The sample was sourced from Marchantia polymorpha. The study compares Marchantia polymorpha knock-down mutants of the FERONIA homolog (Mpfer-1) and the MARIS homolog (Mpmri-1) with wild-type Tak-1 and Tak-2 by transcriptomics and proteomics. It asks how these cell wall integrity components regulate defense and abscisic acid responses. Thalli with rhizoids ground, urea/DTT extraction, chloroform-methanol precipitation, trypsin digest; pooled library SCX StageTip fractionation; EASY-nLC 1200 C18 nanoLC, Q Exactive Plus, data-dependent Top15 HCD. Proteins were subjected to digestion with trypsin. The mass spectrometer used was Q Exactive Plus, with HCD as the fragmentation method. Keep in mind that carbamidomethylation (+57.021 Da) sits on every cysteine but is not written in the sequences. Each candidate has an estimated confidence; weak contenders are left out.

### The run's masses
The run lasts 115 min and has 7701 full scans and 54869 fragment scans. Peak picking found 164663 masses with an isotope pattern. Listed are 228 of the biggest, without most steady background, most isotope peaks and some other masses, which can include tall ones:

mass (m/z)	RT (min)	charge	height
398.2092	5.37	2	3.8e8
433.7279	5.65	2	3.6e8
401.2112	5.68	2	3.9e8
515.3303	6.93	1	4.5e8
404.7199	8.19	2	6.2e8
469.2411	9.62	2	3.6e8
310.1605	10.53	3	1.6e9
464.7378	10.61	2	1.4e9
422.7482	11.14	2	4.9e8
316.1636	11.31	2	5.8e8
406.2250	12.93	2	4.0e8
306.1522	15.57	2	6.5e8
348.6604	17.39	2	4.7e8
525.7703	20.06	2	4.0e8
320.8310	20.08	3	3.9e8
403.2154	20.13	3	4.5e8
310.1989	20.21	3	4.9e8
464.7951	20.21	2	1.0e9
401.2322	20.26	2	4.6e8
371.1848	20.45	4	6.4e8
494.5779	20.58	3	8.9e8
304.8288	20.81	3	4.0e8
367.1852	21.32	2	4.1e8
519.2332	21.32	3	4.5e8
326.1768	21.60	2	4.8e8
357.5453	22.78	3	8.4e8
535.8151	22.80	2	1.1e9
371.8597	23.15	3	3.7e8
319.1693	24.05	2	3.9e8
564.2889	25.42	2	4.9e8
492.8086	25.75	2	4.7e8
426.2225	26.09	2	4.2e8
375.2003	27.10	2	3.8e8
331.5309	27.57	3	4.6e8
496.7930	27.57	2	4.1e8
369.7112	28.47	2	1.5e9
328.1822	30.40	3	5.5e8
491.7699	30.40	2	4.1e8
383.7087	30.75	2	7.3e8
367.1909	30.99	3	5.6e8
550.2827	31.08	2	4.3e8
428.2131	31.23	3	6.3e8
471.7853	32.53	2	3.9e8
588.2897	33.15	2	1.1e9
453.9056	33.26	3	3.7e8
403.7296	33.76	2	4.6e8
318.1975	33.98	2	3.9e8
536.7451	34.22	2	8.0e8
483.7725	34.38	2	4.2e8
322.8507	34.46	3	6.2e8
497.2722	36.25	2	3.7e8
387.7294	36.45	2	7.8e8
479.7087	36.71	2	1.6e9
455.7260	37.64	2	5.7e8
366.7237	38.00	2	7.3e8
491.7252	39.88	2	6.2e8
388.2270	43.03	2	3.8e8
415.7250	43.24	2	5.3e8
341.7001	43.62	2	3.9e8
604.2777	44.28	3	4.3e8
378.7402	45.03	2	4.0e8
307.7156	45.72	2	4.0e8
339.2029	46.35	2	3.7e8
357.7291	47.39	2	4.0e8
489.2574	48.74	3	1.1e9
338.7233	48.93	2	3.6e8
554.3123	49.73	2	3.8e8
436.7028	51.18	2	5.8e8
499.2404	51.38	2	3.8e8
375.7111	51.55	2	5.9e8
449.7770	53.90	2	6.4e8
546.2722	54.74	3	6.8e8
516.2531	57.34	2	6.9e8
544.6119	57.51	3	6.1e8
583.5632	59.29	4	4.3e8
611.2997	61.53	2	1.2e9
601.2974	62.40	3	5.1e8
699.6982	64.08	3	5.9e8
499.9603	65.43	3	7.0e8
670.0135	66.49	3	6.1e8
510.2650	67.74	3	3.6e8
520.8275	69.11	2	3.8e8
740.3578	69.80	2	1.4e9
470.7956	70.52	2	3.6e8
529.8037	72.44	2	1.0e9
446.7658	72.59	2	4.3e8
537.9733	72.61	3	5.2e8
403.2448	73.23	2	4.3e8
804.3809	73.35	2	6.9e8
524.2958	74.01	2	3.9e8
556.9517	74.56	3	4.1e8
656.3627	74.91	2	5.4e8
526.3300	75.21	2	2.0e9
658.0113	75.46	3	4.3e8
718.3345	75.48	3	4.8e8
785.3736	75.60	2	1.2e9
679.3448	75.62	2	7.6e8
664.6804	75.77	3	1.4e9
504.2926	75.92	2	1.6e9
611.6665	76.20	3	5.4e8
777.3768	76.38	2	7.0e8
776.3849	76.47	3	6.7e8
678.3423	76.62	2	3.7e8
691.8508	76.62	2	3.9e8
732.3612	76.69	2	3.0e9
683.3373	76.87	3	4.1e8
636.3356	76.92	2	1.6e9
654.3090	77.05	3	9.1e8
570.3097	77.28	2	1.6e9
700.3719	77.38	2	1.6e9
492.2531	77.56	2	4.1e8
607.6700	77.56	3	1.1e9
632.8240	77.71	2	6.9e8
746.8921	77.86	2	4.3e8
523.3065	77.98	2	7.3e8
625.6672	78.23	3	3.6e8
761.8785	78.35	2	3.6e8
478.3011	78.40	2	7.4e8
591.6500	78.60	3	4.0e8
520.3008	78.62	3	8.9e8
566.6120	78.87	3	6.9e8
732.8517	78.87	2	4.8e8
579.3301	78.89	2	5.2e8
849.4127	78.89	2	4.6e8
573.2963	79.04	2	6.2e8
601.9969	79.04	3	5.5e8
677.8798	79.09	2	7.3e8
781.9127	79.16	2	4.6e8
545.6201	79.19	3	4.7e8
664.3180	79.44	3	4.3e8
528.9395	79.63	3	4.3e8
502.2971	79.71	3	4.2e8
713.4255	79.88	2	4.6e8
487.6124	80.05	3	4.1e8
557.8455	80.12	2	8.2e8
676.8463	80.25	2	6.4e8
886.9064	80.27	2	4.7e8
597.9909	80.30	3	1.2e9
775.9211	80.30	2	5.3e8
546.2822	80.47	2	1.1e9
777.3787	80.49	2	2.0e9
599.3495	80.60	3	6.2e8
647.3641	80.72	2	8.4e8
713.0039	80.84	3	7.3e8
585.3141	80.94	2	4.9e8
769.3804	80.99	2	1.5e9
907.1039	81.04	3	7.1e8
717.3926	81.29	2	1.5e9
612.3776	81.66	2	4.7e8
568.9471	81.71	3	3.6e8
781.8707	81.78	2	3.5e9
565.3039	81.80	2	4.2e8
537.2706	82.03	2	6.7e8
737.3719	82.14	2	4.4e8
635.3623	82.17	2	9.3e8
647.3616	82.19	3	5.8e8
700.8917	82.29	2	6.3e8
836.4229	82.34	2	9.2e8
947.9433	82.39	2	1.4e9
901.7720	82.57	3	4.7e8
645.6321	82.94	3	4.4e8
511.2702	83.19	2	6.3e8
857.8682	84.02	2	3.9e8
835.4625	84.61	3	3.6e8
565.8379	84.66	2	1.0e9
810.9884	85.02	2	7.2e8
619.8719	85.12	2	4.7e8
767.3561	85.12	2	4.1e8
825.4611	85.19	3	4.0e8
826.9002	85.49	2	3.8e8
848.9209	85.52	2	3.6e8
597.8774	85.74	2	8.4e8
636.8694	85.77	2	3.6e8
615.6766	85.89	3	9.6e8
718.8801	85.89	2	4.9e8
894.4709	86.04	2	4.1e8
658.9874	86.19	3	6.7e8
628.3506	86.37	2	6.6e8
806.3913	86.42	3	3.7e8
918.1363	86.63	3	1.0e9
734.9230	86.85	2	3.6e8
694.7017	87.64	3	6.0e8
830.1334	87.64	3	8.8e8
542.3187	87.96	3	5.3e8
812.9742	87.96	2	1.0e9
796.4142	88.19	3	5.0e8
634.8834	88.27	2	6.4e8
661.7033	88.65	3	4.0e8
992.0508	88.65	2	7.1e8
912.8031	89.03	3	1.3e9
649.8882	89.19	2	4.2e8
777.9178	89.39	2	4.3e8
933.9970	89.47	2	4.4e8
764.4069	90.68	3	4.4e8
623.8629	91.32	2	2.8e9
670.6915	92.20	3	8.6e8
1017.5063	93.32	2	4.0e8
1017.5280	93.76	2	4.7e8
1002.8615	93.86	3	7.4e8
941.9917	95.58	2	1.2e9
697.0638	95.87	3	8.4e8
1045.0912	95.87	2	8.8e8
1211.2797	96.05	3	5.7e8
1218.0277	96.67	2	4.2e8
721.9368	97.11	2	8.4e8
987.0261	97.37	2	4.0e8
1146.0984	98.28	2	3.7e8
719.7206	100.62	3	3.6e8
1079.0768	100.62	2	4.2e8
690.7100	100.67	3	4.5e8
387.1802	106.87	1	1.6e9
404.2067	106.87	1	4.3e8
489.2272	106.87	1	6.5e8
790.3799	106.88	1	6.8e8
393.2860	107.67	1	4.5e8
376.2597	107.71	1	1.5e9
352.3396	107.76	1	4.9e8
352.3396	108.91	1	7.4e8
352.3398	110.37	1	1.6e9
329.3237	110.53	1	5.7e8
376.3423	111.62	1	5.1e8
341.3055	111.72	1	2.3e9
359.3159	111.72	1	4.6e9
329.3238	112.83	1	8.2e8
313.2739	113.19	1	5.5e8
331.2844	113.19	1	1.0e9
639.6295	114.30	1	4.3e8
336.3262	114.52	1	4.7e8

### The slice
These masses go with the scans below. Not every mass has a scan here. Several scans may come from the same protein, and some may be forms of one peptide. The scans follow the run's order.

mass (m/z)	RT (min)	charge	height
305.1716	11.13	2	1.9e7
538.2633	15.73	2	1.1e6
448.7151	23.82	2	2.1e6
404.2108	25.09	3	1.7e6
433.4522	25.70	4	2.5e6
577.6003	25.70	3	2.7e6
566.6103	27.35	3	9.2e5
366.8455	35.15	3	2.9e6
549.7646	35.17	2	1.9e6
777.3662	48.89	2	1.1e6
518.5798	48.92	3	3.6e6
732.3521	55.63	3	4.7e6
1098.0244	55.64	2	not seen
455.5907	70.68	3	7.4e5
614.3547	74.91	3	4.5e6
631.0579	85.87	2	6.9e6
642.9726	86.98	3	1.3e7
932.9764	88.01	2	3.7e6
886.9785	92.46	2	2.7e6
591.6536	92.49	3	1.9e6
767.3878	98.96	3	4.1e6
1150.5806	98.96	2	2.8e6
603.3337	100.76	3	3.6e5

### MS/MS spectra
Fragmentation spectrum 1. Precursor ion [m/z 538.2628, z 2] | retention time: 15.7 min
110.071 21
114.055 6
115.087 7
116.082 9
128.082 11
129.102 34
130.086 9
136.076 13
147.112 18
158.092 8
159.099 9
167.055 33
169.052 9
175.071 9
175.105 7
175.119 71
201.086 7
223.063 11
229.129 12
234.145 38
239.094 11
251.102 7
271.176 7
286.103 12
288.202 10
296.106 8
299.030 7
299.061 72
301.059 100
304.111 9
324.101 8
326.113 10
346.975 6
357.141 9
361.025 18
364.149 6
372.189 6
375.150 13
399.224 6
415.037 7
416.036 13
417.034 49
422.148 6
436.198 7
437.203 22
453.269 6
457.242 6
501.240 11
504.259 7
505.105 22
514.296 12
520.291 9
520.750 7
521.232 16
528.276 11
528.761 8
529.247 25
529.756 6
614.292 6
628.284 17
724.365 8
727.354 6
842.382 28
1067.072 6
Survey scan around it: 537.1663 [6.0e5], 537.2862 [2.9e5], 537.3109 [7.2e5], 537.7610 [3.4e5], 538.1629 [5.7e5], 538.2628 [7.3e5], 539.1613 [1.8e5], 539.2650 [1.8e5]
Interpretation: VRCPDVDSK
Probability correct: 0.75
Peak assignments: 147.112 [y(1) +K]; 234.145 [y(2) +S]; 628.284 [b(5)]; 727.354 [b(6) +V]; 842.382 [b(7) +D]; 129.102 [y(1)-H2O]; 130.086 [y(1)-NH3]; 529.756 [p-NH3++]

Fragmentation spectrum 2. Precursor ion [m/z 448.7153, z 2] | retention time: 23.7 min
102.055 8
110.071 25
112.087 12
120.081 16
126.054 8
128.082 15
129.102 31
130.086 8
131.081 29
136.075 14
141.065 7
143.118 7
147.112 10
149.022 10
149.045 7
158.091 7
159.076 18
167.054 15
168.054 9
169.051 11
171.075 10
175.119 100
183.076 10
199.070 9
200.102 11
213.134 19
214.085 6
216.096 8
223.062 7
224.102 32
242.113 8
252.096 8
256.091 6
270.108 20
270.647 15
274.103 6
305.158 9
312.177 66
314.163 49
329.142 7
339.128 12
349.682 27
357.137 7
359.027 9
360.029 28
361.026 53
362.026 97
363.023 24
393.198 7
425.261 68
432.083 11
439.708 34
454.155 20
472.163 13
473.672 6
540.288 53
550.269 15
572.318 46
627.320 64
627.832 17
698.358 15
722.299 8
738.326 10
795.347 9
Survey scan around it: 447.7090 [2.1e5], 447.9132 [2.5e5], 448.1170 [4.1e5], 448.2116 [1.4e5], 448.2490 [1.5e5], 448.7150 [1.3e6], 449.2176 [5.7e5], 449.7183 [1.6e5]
Interpretation: (pyro)-QSASDLHR
Probability correct: 0.99
Peak assignments: 175.119 [y(1) +R]; 312.177 [y(2) +H]; 425.261 [y(3) +L]; 540.288 [y(4) +D]; 270.647 [y(4)++]; 627.320 [y(5) +S]; 314.163 [y(5)++]; 698.358 [y(6) +A]; 349.682 [y(6)++]; 393.198 [y(7)++ +S]; 199.070 [b(2) +(pyro)-QS]; 270.108 [b(3) +A]; 357.137 [b(4) +S]; 472.163 [b(5) +D]; 158.091 [y(1)-NH3]; 305.158 [y(5)-H2O++]; 252.096 [b(3)-H2O]; 339.128 [b(4)-H2O]; 454.155 [b(5)-H2O]; 171.075 [a(2)]; 242.113 [a(3)]; 329.142 [a(4)]; 439.708 [p-H2O++]; 131.081 [internal SA-CO]; 141.065 [internal SA-H2O]; 159.076 [internal SA]; 256.091 [internal ASD-H2O]; 274.103 [internal ASD]; 110.071 [imm. H]; 112.087 [imm. R-NH3]

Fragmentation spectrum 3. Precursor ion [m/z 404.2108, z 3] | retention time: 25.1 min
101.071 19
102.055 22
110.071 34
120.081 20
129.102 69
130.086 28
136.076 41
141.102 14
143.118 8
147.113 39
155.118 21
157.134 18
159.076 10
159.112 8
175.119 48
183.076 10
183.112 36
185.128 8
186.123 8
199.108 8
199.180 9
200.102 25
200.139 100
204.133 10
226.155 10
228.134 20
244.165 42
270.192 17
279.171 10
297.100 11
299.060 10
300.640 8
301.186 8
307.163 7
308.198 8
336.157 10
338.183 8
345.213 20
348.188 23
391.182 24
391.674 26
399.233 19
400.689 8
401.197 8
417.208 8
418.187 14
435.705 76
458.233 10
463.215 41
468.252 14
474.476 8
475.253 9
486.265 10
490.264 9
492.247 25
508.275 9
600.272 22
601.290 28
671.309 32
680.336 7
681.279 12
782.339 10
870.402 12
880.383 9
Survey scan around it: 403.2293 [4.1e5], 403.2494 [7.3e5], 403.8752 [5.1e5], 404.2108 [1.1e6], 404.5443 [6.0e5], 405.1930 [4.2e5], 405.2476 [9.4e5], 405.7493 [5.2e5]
Interpretation: NLIAQAHN(deam)GSGK
Probability correct: 0.99
Peak assignments: 147.113 [y(1) +K]; 204.133 [y(2) +G]; 348.188 [y(4) +GS]; 463.215 [y(5) +N(deam)]; 600.272 [y(6) +H]; 300.640 [y(6)++]; 671.309 [y(7) +A]; 336.157 [y(7)++]; 870.402 [y(9) +AQ]; 435.705 [y(9)++]; 492.247 [y(10)++ +I]; 228.134 [b(2) +NL]; 129.102 [y(1)-H2O]; 130.086 [y(1)-NH3]; 186.123 [y(2)-H2O]; 782.339 [y(8)-NH3]; 391.182 [y(8)-H2O++]; 391.674 [y(8)-NH3++]; 200.139 [a(2)]; 157.134 [internal IA-CO]; 185.128 [internal IA]; 200.102 [internal AQ]; 101.071 [imm. Q]; 110.071 [imm. H]

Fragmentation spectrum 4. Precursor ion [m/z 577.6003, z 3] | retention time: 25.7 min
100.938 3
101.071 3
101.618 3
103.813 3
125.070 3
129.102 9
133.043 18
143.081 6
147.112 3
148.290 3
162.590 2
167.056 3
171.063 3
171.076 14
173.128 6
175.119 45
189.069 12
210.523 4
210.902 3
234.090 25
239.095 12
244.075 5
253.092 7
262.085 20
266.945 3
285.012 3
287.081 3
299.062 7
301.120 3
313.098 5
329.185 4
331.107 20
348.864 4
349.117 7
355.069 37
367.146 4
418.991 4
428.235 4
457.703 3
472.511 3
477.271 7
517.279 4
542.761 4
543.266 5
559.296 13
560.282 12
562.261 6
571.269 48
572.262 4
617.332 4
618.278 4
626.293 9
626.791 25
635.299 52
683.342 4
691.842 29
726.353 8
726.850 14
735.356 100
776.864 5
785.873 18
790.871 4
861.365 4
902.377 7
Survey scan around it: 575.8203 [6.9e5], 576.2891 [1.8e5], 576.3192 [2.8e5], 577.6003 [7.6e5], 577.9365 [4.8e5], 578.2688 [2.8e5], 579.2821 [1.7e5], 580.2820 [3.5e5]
Interpretation: CTSIQGGLSHEDRDR
Probability correct: 0.99
Peak assignments: 175.119 [y(1) +R]; 457.703 [y(7)++]; 542.761 [y(9)++ +GL]; 571.269 [y(10)++ +G]; 635.299 [y(11)++ +Q]; 691.842 [y(12)++ +I]; 735.356 [y(13)++ +S]; 785.873 [y(14)++ +T]; 262.085 [b(2) +CT]; 349.117 [b(3) +S]; 428.235 [y(3)-H2O]; 543.266 [y(4)-H2O]; 562.261 [y(10)-H2O++]; 626.293 [y(11)-H2O++]; 626.791 [y(11)-NH3++]; 726.353 [y(13)-H2O++]; 726.850 [y(13)-NH3++]; 244.075 [b(2)-H2O]; 331.107 [b(3)-H2O]; 133.043 [a(1)]; 234.090 [a(2)]; 101.071 [imm. Q]

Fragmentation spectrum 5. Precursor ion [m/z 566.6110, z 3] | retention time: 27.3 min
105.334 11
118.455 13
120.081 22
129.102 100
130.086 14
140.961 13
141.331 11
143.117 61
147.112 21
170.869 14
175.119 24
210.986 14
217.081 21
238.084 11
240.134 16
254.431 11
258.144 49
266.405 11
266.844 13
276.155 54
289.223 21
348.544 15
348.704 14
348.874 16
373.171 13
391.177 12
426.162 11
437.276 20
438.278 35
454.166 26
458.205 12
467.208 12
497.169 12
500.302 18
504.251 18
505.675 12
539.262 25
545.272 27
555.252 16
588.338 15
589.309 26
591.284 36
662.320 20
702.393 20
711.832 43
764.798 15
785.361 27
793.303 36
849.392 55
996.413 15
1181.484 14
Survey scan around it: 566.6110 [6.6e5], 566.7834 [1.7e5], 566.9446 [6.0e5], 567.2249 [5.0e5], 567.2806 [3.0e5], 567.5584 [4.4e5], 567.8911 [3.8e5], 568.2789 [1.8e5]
Interpretation: KGAAFNLM(ox)SNEKDEK
Probability correct: 0.99
Peak assignments: 147.112 [y(1) +K]; 276.155 [y(2) +E]; 391.177 [y(3) +D]; 849.392 [y(7)]; 996.413 [y(8) +M(ox)]; 555.252 [y(9)++ +L]; 785.361 [y(14)++]; 589.309 [b(6)]; 702.393 [b(7) +L]; 711.832 [b(13)++]; 129.102 [y(1)-H2O]; 130.086 [y(1)-NH3]; 258.144 [y(2)-H2O]; 373.171 [y(3)-H2O]; 240.134 [b(3)-NH3]; 120.081 [b(3)-H2O++]; 545.272 [p-CH4SO+++]

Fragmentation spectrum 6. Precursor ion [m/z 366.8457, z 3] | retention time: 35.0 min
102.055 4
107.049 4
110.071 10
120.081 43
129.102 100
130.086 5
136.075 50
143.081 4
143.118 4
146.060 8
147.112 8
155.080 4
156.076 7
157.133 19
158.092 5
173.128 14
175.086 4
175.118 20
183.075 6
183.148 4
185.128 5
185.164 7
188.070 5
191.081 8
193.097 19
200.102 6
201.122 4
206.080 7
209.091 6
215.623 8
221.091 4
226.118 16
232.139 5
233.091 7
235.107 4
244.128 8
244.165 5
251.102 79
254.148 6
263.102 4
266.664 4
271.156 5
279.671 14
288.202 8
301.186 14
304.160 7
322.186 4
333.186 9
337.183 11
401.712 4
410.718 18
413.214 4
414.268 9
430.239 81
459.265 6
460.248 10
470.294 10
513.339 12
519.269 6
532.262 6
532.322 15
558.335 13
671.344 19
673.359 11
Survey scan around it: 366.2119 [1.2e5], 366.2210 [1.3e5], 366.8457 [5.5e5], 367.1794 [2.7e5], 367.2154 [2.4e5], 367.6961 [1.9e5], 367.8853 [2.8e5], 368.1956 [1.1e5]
Interpretation: DYFDKPTGR
Probability correct: 0.99
Peak assignments: 175.118 [y(1) +R]; 232.139 [y(2) +G]; 333.186 [y(3) +T]; 430.239 [y(4) +P]; 215.623 [y(4)++]; 558.335 [y(5) +K]; 279.671 [y(5)++]; 673.359 [y(6) +D]; 337.183 [y(6)++]; 410.718 [y(7)++ +F]; 158.092 [y(1)-NH3]; 413.214 [y(4)-NH3]; 271.156 [y(5)-NH3++]; 401.712 [y(7)-H2O++]; 251.102 [a(2)]; 235.107 [internal FD-CO]; 244.128 [internal DK]; 263.102 [internal FD]; 120.081 [imm. F]; 136.075 [imm. Y]

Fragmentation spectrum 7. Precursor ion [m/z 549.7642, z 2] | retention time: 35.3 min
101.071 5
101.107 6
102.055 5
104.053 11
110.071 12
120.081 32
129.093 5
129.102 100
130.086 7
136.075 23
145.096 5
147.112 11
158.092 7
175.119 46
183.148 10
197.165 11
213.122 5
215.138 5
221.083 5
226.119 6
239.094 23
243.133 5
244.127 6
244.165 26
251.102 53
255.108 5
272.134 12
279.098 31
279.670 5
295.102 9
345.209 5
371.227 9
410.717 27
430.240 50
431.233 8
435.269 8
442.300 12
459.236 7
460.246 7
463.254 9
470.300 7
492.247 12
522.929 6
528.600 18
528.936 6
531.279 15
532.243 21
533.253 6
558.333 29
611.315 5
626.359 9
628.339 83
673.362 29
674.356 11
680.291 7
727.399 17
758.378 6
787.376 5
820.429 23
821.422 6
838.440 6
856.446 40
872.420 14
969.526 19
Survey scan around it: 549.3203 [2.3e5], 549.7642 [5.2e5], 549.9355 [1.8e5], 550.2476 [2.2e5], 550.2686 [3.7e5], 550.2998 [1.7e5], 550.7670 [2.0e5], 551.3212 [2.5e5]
The same neutral mass as scan 6, in a different charge state and at about the same time. Shared peaks include scan 6's y(1), y(4), y(5), y(5)++, y(6) and y(7)++.
Interpretation: DYFDKPTGR
Probability correct: 0.99
Peak assignments: 175.119 [y(1) +R]; 430.240 [y(4) +PTG]; 558.333 [y(5) +K]; 279.670 [y(5)++]; 673.362 [y(6) +D]; 820.429 [y(7) +F]; 410.717 [y(7)++]; 492.247 [y(8)++ +Y]; 279.098 [b(2) +DY]; 158.092 [y(1)-NH3]; 251.102 [a(2)]; 101.107 [imm. K]; 120.081 [imm. F]; 136.075 [imm. Y]

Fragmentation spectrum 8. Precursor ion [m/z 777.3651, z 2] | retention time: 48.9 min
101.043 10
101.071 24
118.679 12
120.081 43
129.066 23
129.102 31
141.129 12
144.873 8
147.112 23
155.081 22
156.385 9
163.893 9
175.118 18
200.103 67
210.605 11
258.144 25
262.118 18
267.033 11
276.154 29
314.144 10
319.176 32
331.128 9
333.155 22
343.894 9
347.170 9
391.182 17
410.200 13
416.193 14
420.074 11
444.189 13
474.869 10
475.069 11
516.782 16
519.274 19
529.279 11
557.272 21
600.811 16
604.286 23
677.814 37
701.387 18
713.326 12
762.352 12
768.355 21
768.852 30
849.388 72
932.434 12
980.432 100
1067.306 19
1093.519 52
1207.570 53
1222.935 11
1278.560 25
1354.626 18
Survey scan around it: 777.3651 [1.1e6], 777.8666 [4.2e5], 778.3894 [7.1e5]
Relative to scan 5, this peptide measures about 144.10 Da lighter. Shared peaks include scan 5's y(1), y(2), y(3) and y(7). Shifted by that mass, divided by the ion's charge: scan 5's y(14)++ to 713.326 (y(12)++ here).
Interpretation: GAAFNLMSNEKDEK
Probability correct: 0.99
Peak assignments: 147.112 [y(1) +K]; 276.154 [y(2) +E]; 391.182 [y(3) +D]; 519.274 [y(4) +K]; 762.352 [y(6) +NE]; 849.388 [y(7) +S]; 980.432 [y(8) +M]; 1093.519 [y(9) +L]; 1207.570 [y(10) +N]; 604.286 [y(10)++]; 1354.626 [y(11) +F]; 677.814 [y(11)++]; 713.326 [y(12)++ +A]; 129.066 [b(2) +GA]; 200.103 [b(3) +A]; 347.170 [b(4) +F]; 1278.560 [b(12)]; 129.102 [y(1)-H2O]; 258.144 [y(2)-H2O]; 416.193 [y(7)-H2O++]; 444.189 [b(5)-NH3]; 557.272 [b(6)-NH3]; 101.071 [a(2)]; 319.176 [a(4)]; 768.355 [p-H2O++]; 768.852 [p-NH3++]; 262.118 [internal FN]; 333.155 [internal AFN]; 120.081 [imm. F]

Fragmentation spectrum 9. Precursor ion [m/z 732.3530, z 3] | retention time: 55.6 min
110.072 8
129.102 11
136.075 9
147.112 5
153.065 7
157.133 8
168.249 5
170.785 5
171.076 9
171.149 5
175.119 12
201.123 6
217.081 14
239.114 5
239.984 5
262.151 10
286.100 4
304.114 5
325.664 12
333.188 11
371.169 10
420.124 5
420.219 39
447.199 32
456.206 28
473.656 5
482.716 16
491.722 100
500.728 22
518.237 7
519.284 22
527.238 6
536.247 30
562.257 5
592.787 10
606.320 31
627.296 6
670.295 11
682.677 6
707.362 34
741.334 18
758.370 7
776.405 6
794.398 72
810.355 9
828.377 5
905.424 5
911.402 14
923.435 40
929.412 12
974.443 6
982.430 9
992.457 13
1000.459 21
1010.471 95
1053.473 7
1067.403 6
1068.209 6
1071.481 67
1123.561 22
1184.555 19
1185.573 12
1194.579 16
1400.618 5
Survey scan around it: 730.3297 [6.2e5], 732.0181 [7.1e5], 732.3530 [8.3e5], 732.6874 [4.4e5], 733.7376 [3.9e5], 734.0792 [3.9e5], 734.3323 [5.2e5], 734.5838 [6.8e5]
Interpretation: HTGITCASTAAISESTSVSASR at M+1
Probability correct: 0.99
Peak assignments: 175.119 [y(1) +R]; 262.151 [y(2) +S]; 333.188 [y(3) +A]; 420.219 [y(4) +S]; 519.284 [y(5) +V]; 606.320 [y(6) +S]; 707.362 [y(7) +T]; 794.398 [y(8) +S]; 923.435 [y(9) +E]; 1010.471 [y(10) +S]; 1123.561 [y(11) +I]; 1194.579 [y(12) +A]; 239.114 [b(2) +HT]; 670.295 [b(6)]; 741.334 [b(7) +A]; 371.169 [b(7)++]; 828.377 [b(8) +S]; 929.412 [b(9) +T]; 1000.459 [b(10) +A]; 500.728 [b(10)++]; 1071.481 [b(11) +A]; 536.247 [b(11)++]; 1184.555 [b(12) +I]; 592.787 [b(12)++]; 905.424 [y(9)-H2O]; 992.457 [y(10)-H2O]; 810.355 [b(8)-H2O]; 911.402 [b(9)-H2O]; 456.206 [b(9)-H2O++]; 982.430 [b(10)-H2O]; 491.722 [b(10)-H2O++]; 1053.473 [b(11)-H2O]; 527.238 [b(11)-H2O++]; 627.296 [b(13)-H2O++]; 201.123 [internal IS]; 217.081 [internal SE]; 286.100 [internal SES-H2O]; 304.114 [internal SES]; 110.072 [imm. H]

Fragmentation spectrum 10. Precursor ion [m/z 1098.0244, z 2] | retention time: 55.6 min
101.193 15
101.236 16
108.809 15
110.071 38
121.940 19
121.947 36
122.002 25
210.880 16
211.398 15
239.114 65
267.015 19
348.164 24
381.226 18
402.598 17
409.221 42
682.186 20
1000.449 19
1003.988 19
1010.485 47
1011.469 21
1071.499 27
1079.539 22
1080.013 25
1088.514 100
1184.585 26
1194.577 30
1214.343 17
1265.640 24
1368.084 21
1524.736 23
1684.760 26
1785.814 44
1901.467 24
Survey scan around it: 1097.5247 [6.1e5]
Interpretation: HTGITCASTAAISESTSVSASR at M+1
Probability correct: 0.90
Peak assignments: 1010.485 [y(10)]; 1194.577 [y(12) +AI]; 1265.640 [y(13) +A]; 1524.736 [y(16) +AST]; 1684.760 [y(17) +C]; 1785.814 [y(18) +T]; 239.114 [b(2) +HT]; 409.221 [b(4) +GI]; 1000.449 [b(10)]; 1071.499 [b(11) +A]; 1184.585 [b(12) +I]; 381.226 [a(4)]; 1088.514 [p-H2O++]; 110.071 [imm. H]

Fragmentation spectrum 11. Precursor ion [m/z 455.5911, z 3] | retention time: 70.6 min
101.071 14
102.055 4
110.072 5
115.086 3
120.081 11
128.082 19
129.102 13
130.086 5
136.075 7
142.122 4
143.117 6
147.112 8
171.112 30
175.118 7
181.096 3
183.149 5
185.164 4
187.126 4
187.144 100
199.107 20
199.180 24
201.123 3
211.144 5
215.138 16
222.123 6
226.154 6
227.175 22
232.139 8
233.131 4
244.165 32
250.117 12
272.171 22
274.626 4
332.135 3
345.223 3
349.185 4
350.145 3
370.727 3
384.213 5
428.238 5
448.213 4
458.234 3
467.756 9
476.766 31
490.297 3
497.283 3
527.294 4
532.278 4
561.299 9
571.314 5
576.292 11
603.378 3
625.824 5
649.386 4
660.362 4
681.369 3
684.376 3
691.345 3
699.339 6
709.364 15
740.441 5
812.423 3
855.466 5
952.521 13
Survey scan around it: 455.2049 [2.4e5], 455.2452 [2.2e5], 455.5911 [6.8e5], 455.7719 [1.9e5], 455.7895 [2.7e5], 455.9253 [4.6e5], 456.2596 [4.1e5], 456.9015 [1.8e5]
Interpretation: TIPTPN(deam)HIFVPK
Probability correct: 0.99
Peak assignments: 147.112 [y(1) +K]; 244.165 [y(2) +P]; 490.297 [y(4) +FV]; 603.378 [y(5) +I]; 740.441 [y(6) +H]; 370.727 [y(6)++]; 855.466 [y(7) +N(deam)]; 428.238 [y(7)++]; 952.521 [y(8) +P]; 476.766 [y(8)++]; 527.294 [y(9)++ +T]; 384.213 [y(10)+++ +P]; 215.138 [b(2) +TI]; 561.299 [b(10)++]; 129.102 [y(1)-H2O]; 130.086 [y(1)-NH3]; 226.154 [y(2)-H2O]; 187.144 [a(2)]; 171.112 [internal PT-CO]; 181.096 [internal PT-H2O]; 183.149 [internal IP-CO]; 199.107 [internal PT]; 211.144 [internal IP]; 350.145 [internal PN(deam)H]; 497.283 [internal HIFV]; 709.364 [internal PN(deam)HIFV]; 110.072 [imm. H]; 120.081 [imm. F]

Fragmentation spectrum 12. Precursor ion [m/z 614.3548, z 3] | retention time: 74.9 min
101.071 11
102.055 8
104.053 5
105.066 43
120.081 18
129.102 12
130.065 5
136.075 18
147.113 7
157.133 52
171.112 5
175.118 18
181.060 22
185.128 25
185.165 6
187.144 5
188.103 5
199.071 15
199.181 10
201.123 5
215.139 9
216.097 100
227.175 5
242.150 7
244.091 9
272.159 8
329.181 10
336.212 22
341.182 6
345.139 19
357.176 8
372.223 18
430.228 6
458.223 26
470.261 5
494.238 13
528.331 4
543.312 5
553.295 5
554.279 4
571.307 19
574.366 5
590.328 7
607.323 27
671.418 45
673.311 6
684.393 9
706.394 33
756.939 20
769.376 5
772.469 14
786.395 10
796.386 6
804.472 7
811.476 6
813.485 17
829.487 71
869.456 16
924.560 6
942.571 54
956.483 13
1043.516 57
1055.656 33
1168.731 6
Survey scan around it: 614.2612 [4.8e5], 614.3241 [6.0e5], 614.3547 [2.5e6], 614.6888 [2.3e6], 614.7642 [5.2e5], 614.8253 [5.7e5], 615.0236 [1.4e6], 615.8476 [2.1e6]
Interpretation: SQITDQIIIGTPGTLKR
Probability correct: 0.99
Peak assignments: 175.118 [y(1) +R]; 574.366 [y(5)]; 671.418 [y(6) +P]; 336.212 [y(6)++]; 772.469 [y(7) +T]; 829.487 [y(8) +G]; 942.571 [y(9) +I]; 1055.656 [y(10) +I]; 528.331 [y(10)++]; 1168.731 [y(11) +I]; 756.939 [y(14)++ +TDQ]; 813.485 [y(15)++ +I]; 216.097 [b(2) +SQ]; 329.181 [b(3) +I]; 430.228 [b(4) +T]; 673.311 [b(6) +DQ]; 786.395 [b(7) +I]; 811.476 [y(8)-H2O]; 924.560 [y(9)-H2O]; 804.472 [y(15)-H2O++]; 199.071 [b(2)-NH3]; 769.376 [b(7)-NH3]; 188.103 [a(2)]; 171.112 [internal IG]; 187.144 [internal IT-CO]; 199.181 [internal II-CO]; 215.139 [internal IT]; 227.175 [internal II]; 242.150 [internal QI]; 244.091 [internal DQ]; 272.159 [internal IGT]; 345.139 [internal TDQ]; 357.176 [internal DQI]; 458.223 [internal QITD]; 470.261 [internal DQII]; 101.071 [imm. Q]

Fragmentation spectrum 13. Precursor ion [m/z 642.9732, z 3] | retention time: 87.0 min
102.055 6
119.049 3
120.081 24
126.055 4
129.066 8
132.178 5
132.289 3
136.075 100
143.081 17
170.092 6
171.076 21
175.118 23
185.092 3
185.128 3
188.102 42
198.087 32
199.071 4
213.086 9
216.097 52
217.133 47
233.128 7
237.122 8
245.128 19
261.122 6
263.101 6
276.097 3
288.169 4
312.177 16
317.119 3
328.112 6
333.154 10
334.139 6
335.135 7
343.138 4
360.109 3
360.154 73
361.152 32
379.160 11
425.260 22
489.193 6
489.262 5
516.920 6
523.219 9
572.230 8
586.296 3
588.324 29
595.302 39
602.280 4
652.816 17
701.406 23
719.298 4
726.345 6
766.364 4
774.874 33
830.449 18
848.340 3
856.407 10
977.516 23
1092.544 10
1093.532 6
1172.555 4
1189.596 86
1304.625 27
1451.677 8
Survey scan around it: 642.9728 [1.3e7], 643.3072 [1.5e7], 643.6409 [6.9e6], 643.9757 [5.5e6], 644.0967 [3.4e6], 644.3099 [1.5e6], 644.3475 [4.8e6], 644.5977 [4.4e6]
Interpretation: NTYPFDPDFELYLHR
Probability correct: 0.99
Peak assignments: 175.118 [y(1) +R]; 312.177 [y(2) +H]; 425.260 [y(3) +L]; 588.324 [y(4) +Y]; 701.406 [y(5) +L]; 830.449 [y(6) +E]; 977.516 [y(7) +F]; 489.262 [y(7)++]; 1092.544 [y(8) +D]; 1189.596 [y(9) +P]; 595.302 [y(9)++]; 1304.625 [y(10) +D]; 652.816 [y(10)++]; 726.345 [y(11)++ +F]; 774.874 [y(12)++ +P]; 516.920 [y(12)+++]; 856.407 [y(13)++ +Y]; 216.097 [b(2) +NT]; 379.160 [b(3) +Y]; 586.296 [y(9)-H2O++]; 766.364 [y(12)-NH3++]; 198.087 [b(2)-H2O]; 199.071 [b(2)-NH3]; 361.152 [b(3)-H2O]; 188.102 [a(2)]; 185.092 [internal DP-CO]; 213.086 [internal DP]; 217.133 [internal PF-CO]; 233.128 [internal YP-CO]; 245.128 [internal PF]; 261.122 [internal YP]; 263.101 [internal FD]; 328.112 [internal DPD]; 360.154 [internal PFD]; 489.193 [internal PDFE]; 523.219 [internal YPFD]; 572.230 [internal PFDPD]; 602.280 [internal PDFEL]; 719.298 [internal PFDPDF]; 102.055 [imm. E]; 120.081 [imm. F]; 136.075 [imm. Y]

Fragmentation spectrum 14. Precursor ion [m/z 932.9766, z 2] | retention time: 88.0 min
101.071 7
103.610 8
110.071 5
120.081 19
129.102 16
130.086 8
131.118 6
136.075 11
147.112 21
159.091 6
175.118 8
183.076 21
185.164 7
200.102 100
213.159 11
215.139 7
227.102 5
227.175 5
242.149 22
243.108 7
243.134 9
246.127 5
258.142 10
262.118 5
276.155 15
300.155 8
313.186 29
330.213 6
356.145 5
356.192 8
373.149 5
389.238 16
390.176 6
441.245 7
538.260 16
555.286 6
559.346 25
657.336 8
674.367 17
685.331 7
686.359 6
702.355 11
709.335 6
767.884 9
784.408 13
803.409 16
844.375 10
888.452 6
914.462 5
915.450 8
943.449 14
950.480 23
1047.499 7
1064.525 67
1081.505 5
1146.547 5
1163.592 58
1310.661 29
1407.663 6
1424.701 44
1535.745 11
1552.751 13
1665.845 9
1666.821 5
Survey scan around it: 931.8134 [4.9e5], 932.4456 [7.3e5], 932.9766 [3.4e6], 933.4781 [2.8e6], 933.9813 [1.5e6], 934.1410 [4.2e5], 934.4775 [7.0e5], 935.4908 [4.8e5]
Interpretation: AQLQNFVNFEDGLIEK
Probability correct: 0.99
Peak assignments: 147.112 [y(1) +K]; 276.155 [y(2) +E]; 389.238 [y(3) +I]; 559.346 [y(5) +GL]; 674.367 [y(6) +D]; 803.409 [y(7) +E]; 950.480 [y(8) +F]; 1064.525 [y(9) +N]; 1163.592 [y(10) +V]; 1310.661 [y(11) +F]; 1424.701 [y(12) +N]; 1552.751 [y(13) +Q]; 1665.845 [y(14) +L]; 200.102 [b(2) +AQ]; 313.186 [b(3) +L]; 441.245 [b(4) +Q]; 555.286 [b(5) +N]; 702.355 [b(6) +F]; 129.102 [y(1)-H2O]; 130.086 [y(1)-NH3]; 258.142 [y(2)-H2O]; 1047.499 [y(9)-NH3]; 1407.663 [y(12)-NH3]; 1535.745 [y(13)-NH3]; 767.884 [y(13)-H2O++]; 888.452 [y(15)-H2O++]; 183.076 [b(2)-NH3]; 538.260 [b(5)-NH3]; 685.331 [b(6)-NH3]; 215.139 [internal IE-CO]; 227.175 [internal LI]; 242.149 [internal QL]; 243.108 [internal QN]; 243.134 [internal IE]; 262.118 [internal NF]; 356.192 [internal LQN]; 390.176 [internal QNF]; 101.071 [imm. Q]; 120.081 [imm. F]

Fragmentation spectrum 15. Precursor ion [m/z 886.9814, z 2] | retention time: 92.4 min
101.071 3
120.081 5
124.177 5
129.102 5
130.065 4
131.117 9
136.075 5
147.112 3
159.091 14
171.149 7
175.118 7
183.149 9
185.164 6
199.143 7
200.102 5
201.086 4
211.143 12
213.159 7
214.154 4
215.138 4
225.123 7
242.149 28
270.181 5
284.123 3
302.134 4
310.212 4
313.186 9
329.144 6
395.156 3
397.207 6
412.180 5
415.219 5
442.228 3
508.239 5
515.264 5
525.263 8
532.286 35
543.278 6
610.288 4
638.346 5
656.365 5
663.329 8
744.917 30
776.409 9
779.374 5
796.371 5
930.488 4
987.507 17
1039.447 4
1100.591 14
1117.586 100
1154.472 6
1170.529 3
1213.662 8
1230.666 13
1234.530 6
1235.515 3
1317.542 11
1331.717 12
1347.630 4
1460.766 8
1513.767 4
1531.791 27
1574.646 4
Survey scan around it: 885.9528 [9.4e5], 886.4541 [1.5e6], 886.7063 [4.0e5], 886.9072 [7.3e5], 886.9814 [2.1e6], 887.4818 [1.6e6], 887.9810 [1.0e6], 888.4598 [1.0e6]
Interpretation: IQAETLPMILMPPYR
Probability correct: 0.90
Peak assignments: 175.118 [y(1) +R]; 532.286 [y(4) +PPY]; 663.329 [y(5) +M]; 776.409 [y(6) +L]; 1117.586 [y(9) +PMI]; 1230.666 [y(10) +L]; 1331.717 [y(11) +T]; 1460.766 [y(12) +E]; 1531.791 [y(13) +A]; 242.149 [b(2) +IQ]; 313.186 [b(3) +A]; 442.228 [b(4) +E]; 543.278 [b(5) +T]; 656.365 [b(6) +L]; 515.264 [y(4)-NH3]; 225.123 [b(2)-NH3]; 525.263 [b(5)-H2O]; 638.346 [b(6)-H2O]; 214.154 [a(2)]; 183.149 [internal LP-CO]; 200.102 [internal QA]; 201.086 [internal AE]; 211.143 [internal LP]; 215.138 [internal TL]; 284.123 [internal AET-H2O]; 302.134 [internal AET]; 329.144 [internal QAE]; 415.219 [internal AETL]; 101.071 [imm. Q]; 136.075 [imm. Y]

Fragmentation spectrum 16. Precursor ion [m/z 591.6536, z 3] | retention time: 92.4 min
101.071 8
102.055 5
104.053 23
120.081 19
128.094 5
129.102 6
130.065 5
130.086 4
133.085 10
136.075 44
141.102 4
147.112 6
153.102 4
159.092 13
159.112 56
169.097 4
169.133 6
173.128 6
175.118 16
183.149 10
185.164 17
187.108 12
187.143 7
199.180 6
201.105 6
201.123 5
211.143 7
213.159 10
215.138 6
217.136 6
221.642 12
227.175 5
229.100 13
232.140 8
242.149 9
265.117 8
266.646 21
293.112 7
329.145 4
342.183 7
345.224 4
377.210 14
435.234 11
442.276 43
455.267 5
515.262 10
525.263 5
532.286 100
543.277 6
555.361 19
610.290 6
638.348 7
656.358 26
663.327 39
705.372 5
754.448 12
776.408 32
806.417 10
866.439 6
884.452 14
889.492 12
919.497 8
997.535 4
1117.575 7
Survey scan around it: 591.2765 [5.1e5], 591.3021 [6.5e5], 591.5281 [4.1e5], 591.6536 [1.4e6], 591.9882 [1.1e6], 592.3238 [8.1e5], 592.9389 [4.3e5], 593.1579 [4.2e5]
Same neutral mass as scan 15, at another charge and at about the same time. Recurring here: scan 15's b(2), b(5), b(6), y(1), y(4), y(5), y(6) and y(9).
Interpretation: IQAETLPMILMPPYR
Probability correct: 0.99
Peak assignments: 175.118 [y(1) +R]; 435.234 [y(3) +PY]; 532.286 [y(4) +P]; 266.646 [y(4)++]; 663.327 [y(5) +M]; 776.408 [y(6) +L]; 889.492 [y(7) +I]; 1117.575 [y(9) +PM]; 242.149 [b(2) +IQ]; 543.277 [b(5) +AET]; 656.358 [b(6) +L]; 884.452 [b(8) +PM]; 997.535 [b(9) +I]; 515.262 [y(4)-NH3]; 525.263 [b(5)-H2O]; 638.348 [b(6)-H2O]; 866.439 [b(8)-H2O]; 183.149 [internal LP-CO]; 187.143 [internal TL-CO]; 199.180 [internal IL-CO]; 201.105 [internal PM-CO]; 211.143 [internal LP]; 215.138 [internal TL]; 227.175 [internal IL]; 229.100 [internal PM]; 329.145 [internal QAE]; 342.183 [internal LPM]; 455.267 [internal LPMI]; 101.071 [imm. Q]; 102.055 [imm. E]; 104.053 [imm. M]; 136.075 [imm. Y]

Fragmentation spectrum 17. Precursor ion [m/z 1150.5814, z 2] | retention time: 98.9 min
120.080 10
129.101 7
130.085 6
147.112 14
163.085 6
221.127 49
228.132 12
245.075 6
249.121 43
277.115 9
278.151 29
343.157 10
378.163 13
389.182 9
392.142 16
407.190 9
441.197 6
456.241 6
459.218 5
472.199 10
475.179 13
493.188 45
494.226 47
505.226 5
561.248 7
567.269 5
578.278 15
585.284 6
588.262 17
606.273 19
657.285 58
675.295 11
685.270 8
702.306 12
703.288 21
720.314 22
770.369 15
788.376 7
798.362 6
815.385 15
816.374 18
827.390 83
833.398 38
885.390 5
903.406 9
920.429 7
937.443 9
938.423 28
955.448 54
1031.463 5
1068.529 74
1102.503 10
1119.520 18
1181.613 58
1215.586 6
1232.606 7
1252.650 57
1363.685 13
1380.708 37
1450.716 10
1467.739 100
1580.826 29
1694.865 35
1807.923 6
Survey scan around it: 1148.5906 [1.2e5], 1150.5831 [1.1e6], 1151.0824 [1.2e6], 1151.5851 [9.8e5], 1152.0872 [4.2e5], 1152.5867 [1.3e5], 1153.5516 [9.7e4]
Interpretation: TFEDLNLSQALLQGLYSEMK
Probability correct: 0.99
Peak assignments: 147.112 [y(1) +K]; 278.151 [y(2) +M]; 407.190 [y(3) +E]; 494.226 [y(4) +S]; 657.285 [y(5) +Y]; 770.369 [y(6) +L]; 827.390 [y(7) +G]; 955.448 [y(8) +Q]; 1068.529 [y(9) +L]; 1181.613 [y(10) +L]; 1252.650 [y(11) +A]; 1380.708 [y(12) +Q]; 1467.739 [y(13) +S]; 1580.826 [y(14) +L]; 1694.865 [y(15) +N]; 249.121 [b(2) +TF]; 378.163 [b(3) +E]; 493.188 [b(4) +D]; 606.273 [b(5) +L]; 720.314 [b(6) +N]; 833.398 [b(7) +L]; 920.429 [b(8) +S]; 1119.520 [b(10) +QA]; 1232.606 [b(11) +L]; 129.101 [y(1)-H2O]; 130.085 [y(1)-NH3]; 389.182 [y(3)-H2O]; 937.443 [y(8)-H2O]; 938.423 [y(8)-NH3]; 1363.685 [y(12)-NH3]; 1450.716 [y(13)-NH3]; 475.179 [b(4)-H2O]; 588.262 [b(5)-H2O]; 702.306 [b(6)-H2O]; 703.288 [b(6)-NH3]; 815.385 [b(7)-H2O]; 816.374 [b(7)-NH3]; 903.406 [b(8)-NH3]; 1031.463 [b(9)-NH3]; 1102.503 [b(10)-NH3]; 1215.586 [b(11)-NH3]; 221.127 [a(2)]; 578.278 [a(5)]; 228.132 [internal LN]; 245.075 [internal ED]; 277.115 [internal FE]; 343.157 [internal DLN]; 392.142 [internal FED]; 456.241 [internal DLNL]; 472.199 [internal EDLN]; 505.226 [internal FEDL]; 120.080 [imm. F]

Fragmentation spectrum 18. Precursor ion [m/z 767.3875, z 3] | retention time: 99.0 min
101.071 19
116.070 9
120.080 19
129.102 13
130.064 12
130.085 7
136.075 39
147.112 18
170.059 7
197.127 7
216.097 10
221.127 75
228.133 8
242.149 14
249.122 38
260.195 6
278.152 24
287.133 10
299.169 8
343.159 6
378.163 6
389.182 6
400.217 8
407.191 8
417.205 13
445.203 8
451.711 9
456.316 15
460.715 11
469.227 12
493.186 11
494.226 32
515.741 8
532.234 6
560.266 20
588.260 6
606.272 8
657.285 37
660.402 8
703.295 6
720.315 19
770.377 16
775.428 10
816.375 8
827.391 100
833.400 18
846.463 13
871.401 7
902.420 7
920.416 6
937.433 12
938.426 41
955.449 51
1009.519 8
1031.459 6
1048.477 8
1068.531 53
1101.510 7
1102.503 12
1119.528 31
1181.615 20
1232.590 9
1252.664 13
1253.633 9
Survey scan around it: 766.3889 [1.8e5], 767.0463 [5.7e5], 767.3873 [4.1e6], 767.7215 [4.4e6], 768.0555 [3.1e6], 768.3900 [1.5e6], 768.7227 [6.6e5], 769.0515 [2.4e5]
The same neutral mass as scan 17, at another charge and at about the same time. Recurring here: that scan's y(4), y(5), y(6), y(7), y(8), y(9), y(10) and y(11).
Interpretation: TFEDLNLSQALLQGLYSEMK
Probability correct: 0.99
Peak assignments: 147.112 [y(1) +K]; 278.152 [y(2) +M]; 407.191 [y(3) +E]; 494.226 [y(4) +S]; 657.285 [y(5) +Y]; 770.377 [y(6) +L]; 827.391 [y(7) +G]; 955.449 [y(8) +Q]; 1068.531 [y(9) +L]; 1181.615 [y(10) +L]; 1252.664 [y(11) +A]; 249.122 [b(2) +TF]; 378.163 [b(3) +E]; 493.186 [b(4) +D]; 606.272 [b(5) +L]; 720.315 [b(6) +N]; 833.400 [b(7) +L]; 1048.477 [b(9) +SQ]; 1119.528 [b(10) +A]; 129.102 [y(1)-H2O]; 130.085 [y(1)-NH3]; 389.182 [y(3)-H2O]; 937.433 [y(8)-H2O]; 938.426 [y(8)-NH3]; 469.227 [y(8)-H2O++]; 588.260 [b(5)-H2O]; 703.295 [b(6)-NH3]; 816.375 [b(7)-NH3]; 902.420 [b(8)-H2O]; 1031.459 [b(9)-NH3]; 1101.510 [b(10)-H2O]; 1102.503 [b(10)-NH3]; 221.127 [a(2)]; 216.097 [internal SQ]; 228.133 [internal LN]; 242.149 [internal LQ]; 287.133 [internal SQA]; 299.169 [internal LQG]; 343.159 [internal DLN]; 400.217 [internal LSQA]; 101.071 [imm. Q]; 120.080 [imm. F]; 136.075 [imm. Y]

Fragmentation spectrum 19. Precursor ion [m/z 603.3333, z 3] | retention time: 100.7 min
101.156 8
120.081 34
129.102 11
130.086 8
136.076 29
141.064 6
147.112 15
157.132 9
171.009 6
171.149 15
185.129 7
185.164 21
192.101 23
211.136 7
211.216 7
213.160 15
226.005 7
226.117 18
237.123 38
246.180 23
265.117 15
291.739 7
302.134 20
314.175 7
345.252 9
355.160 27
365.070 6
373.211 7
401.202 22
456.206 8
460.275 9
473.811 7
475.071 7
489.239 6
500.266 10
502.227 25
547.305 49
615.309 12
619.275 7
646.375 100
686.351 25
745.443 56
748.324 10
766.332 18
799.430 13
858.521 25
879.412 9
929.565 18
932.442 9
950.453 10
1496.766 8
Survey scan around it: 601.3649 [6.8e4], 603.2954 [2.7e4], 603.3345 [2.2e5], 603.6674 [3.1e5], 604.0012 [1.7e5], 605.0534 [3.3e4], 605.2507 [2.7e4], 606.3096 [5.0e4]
Interpretation: YTPQEFLALVVSDVVK
Probability correct: 0.99
Peak assignments: 147.112 [y(1) +K]; 246.180 [y(2) +V]; 345.252 [y(3) +V]; 460.275 [y(4) +D]; 547.305 [y(5) +S]; 646.375 [y(6) +V]; 745.443 [y(7) +V]; 858.521 [y(8) +L]; 929.565 [y(9) +A]; 265.117 [b(2) +YT]; 619.275 [b(5) +PQE]; 766.332 [b(6) +F]; 879.412 [b(7) +L]; 950.453 [b(8) +A]; 129.102 [y(1)-H2O]; 130.086 [y(1)-NH3]; 748.324 [b(6)-H2O]; 932.442 [b(8)-H2O]; 237.123 [a(2)]; 157.132 [internal LA-CO]; 185.129 [internal LA]; 185.164 [internal LV-CO]; 213.160 [internal LV]; 226.117 [internal PQ]; 302.134 [internal VSD]; 355.160 [internal PQE]; 401.202 [internal VVSD]; 456.206 [internal TPQE]; 502.227 [internal PQEF]; 615.309 [internal PQEFL]; 686.351 [internal PQEFLA]; 120.081 [imm. F]; 136.076 [imm. Y]

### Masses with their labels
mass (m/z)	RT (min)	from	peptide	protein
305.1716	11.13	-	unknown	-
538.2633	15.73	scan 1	VRCPDVDSK (uncertain)	RNA helicase (A0A176VDJ7), if the peptide is right
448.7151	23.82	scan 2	(pyro)-QSASDLHR	RNA helicase (A0A176VDJ7)
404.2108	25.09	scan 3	NLIAQAHN(deam)GSGK	RNA helicase (A0A176VDJ7)
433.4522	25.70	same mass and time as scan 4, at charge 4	CTSIQGGLSHEDRDR	RNA helicase (A0A176VDJ7)
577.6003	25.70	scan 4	CTSIQGGLSHEDRDR	RNA helicase (A0A176VDJ7)
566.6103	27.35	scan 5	KGAAFNLM(ox)SNEKDEK	RNA helicase (A0A176VDJ7)
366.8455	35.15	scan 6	DYFDKPTGR	GDSL esterase/lipase (A0A176WTA8)
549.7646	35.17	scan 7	DYFDKPTGR	GDSL esterase/lipase (A0A176WTA8)
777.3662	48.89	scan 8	GAAFNLMSNEKDEK	RNA helicase (A0A176VDJ7)
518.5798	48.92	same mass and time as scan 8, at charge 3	GAAFNLMSNEKDEK	RNA helicase (A0A176VDJ7)
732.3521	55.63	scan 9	HTGITCASTAAISESTSVSASR at M+1	RNA helicase (A0A176VDJ7)
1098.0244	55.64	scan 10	HTGITCASTAAISESTSVSASR at M+1	RNA helicase (A0A176VDJ7)
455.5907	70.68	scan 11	TIPTPN(deam)HIFVPK	RNA helicase (A0A176VDJ7)
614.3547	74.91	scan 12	SQITDQIIIGTPGTLKR	RNA helicase (A0A176VDJ7)
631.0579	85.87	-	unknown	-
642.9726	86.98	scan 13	NTYPFDPDFELYLHR	RNA helicase (A0A176VDJ7)
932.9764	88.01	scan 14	AQLQNFVNFEDGLIEK	GDSL esterase/lipase (A0A176WTA8)
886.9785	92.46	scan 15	IQAETLPMILMPPYR	RNA helicase (A0A176VDJ7)
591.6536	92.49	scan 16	IQAETLPMILMPPYR	RNA helicase (A0A176VDJ7)
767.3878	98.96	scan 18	TFEDLNLSQALLQGLYSEMK	RNA helicase (A0A176VDJ7)
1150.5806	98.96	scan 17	TFEDLNLSQALLQGLYSEMK	RNA helicase (A0A176VDJ7)
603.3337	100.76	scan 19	YTPQEFLALVVSDVVK	GDSL esterase/lipase (A0A176WTA8)

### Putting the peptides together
- Scans 2, 3, 4, 5, 8, 9, 10, 11, 12, 13, 15, 16, 17 and 18: 11 peptides of RNA helicase (AXG93_1923s1700, A0A176VDJ7). These scans cover residues 145-164, 171-197, 241-262, 264-280, 348-359, 406-413, 422-436, 476-490 and 500-514 of its 548 residues. Scan 1 may belong here too.
- Scans 6, 7, 14 and 19: 3 peptides of GDSL esterase/lipase (AXG93_3524s1180, A0A176WTA8). These scans cover residues 69-77, 134-149 and 187-202 of its 396 residues.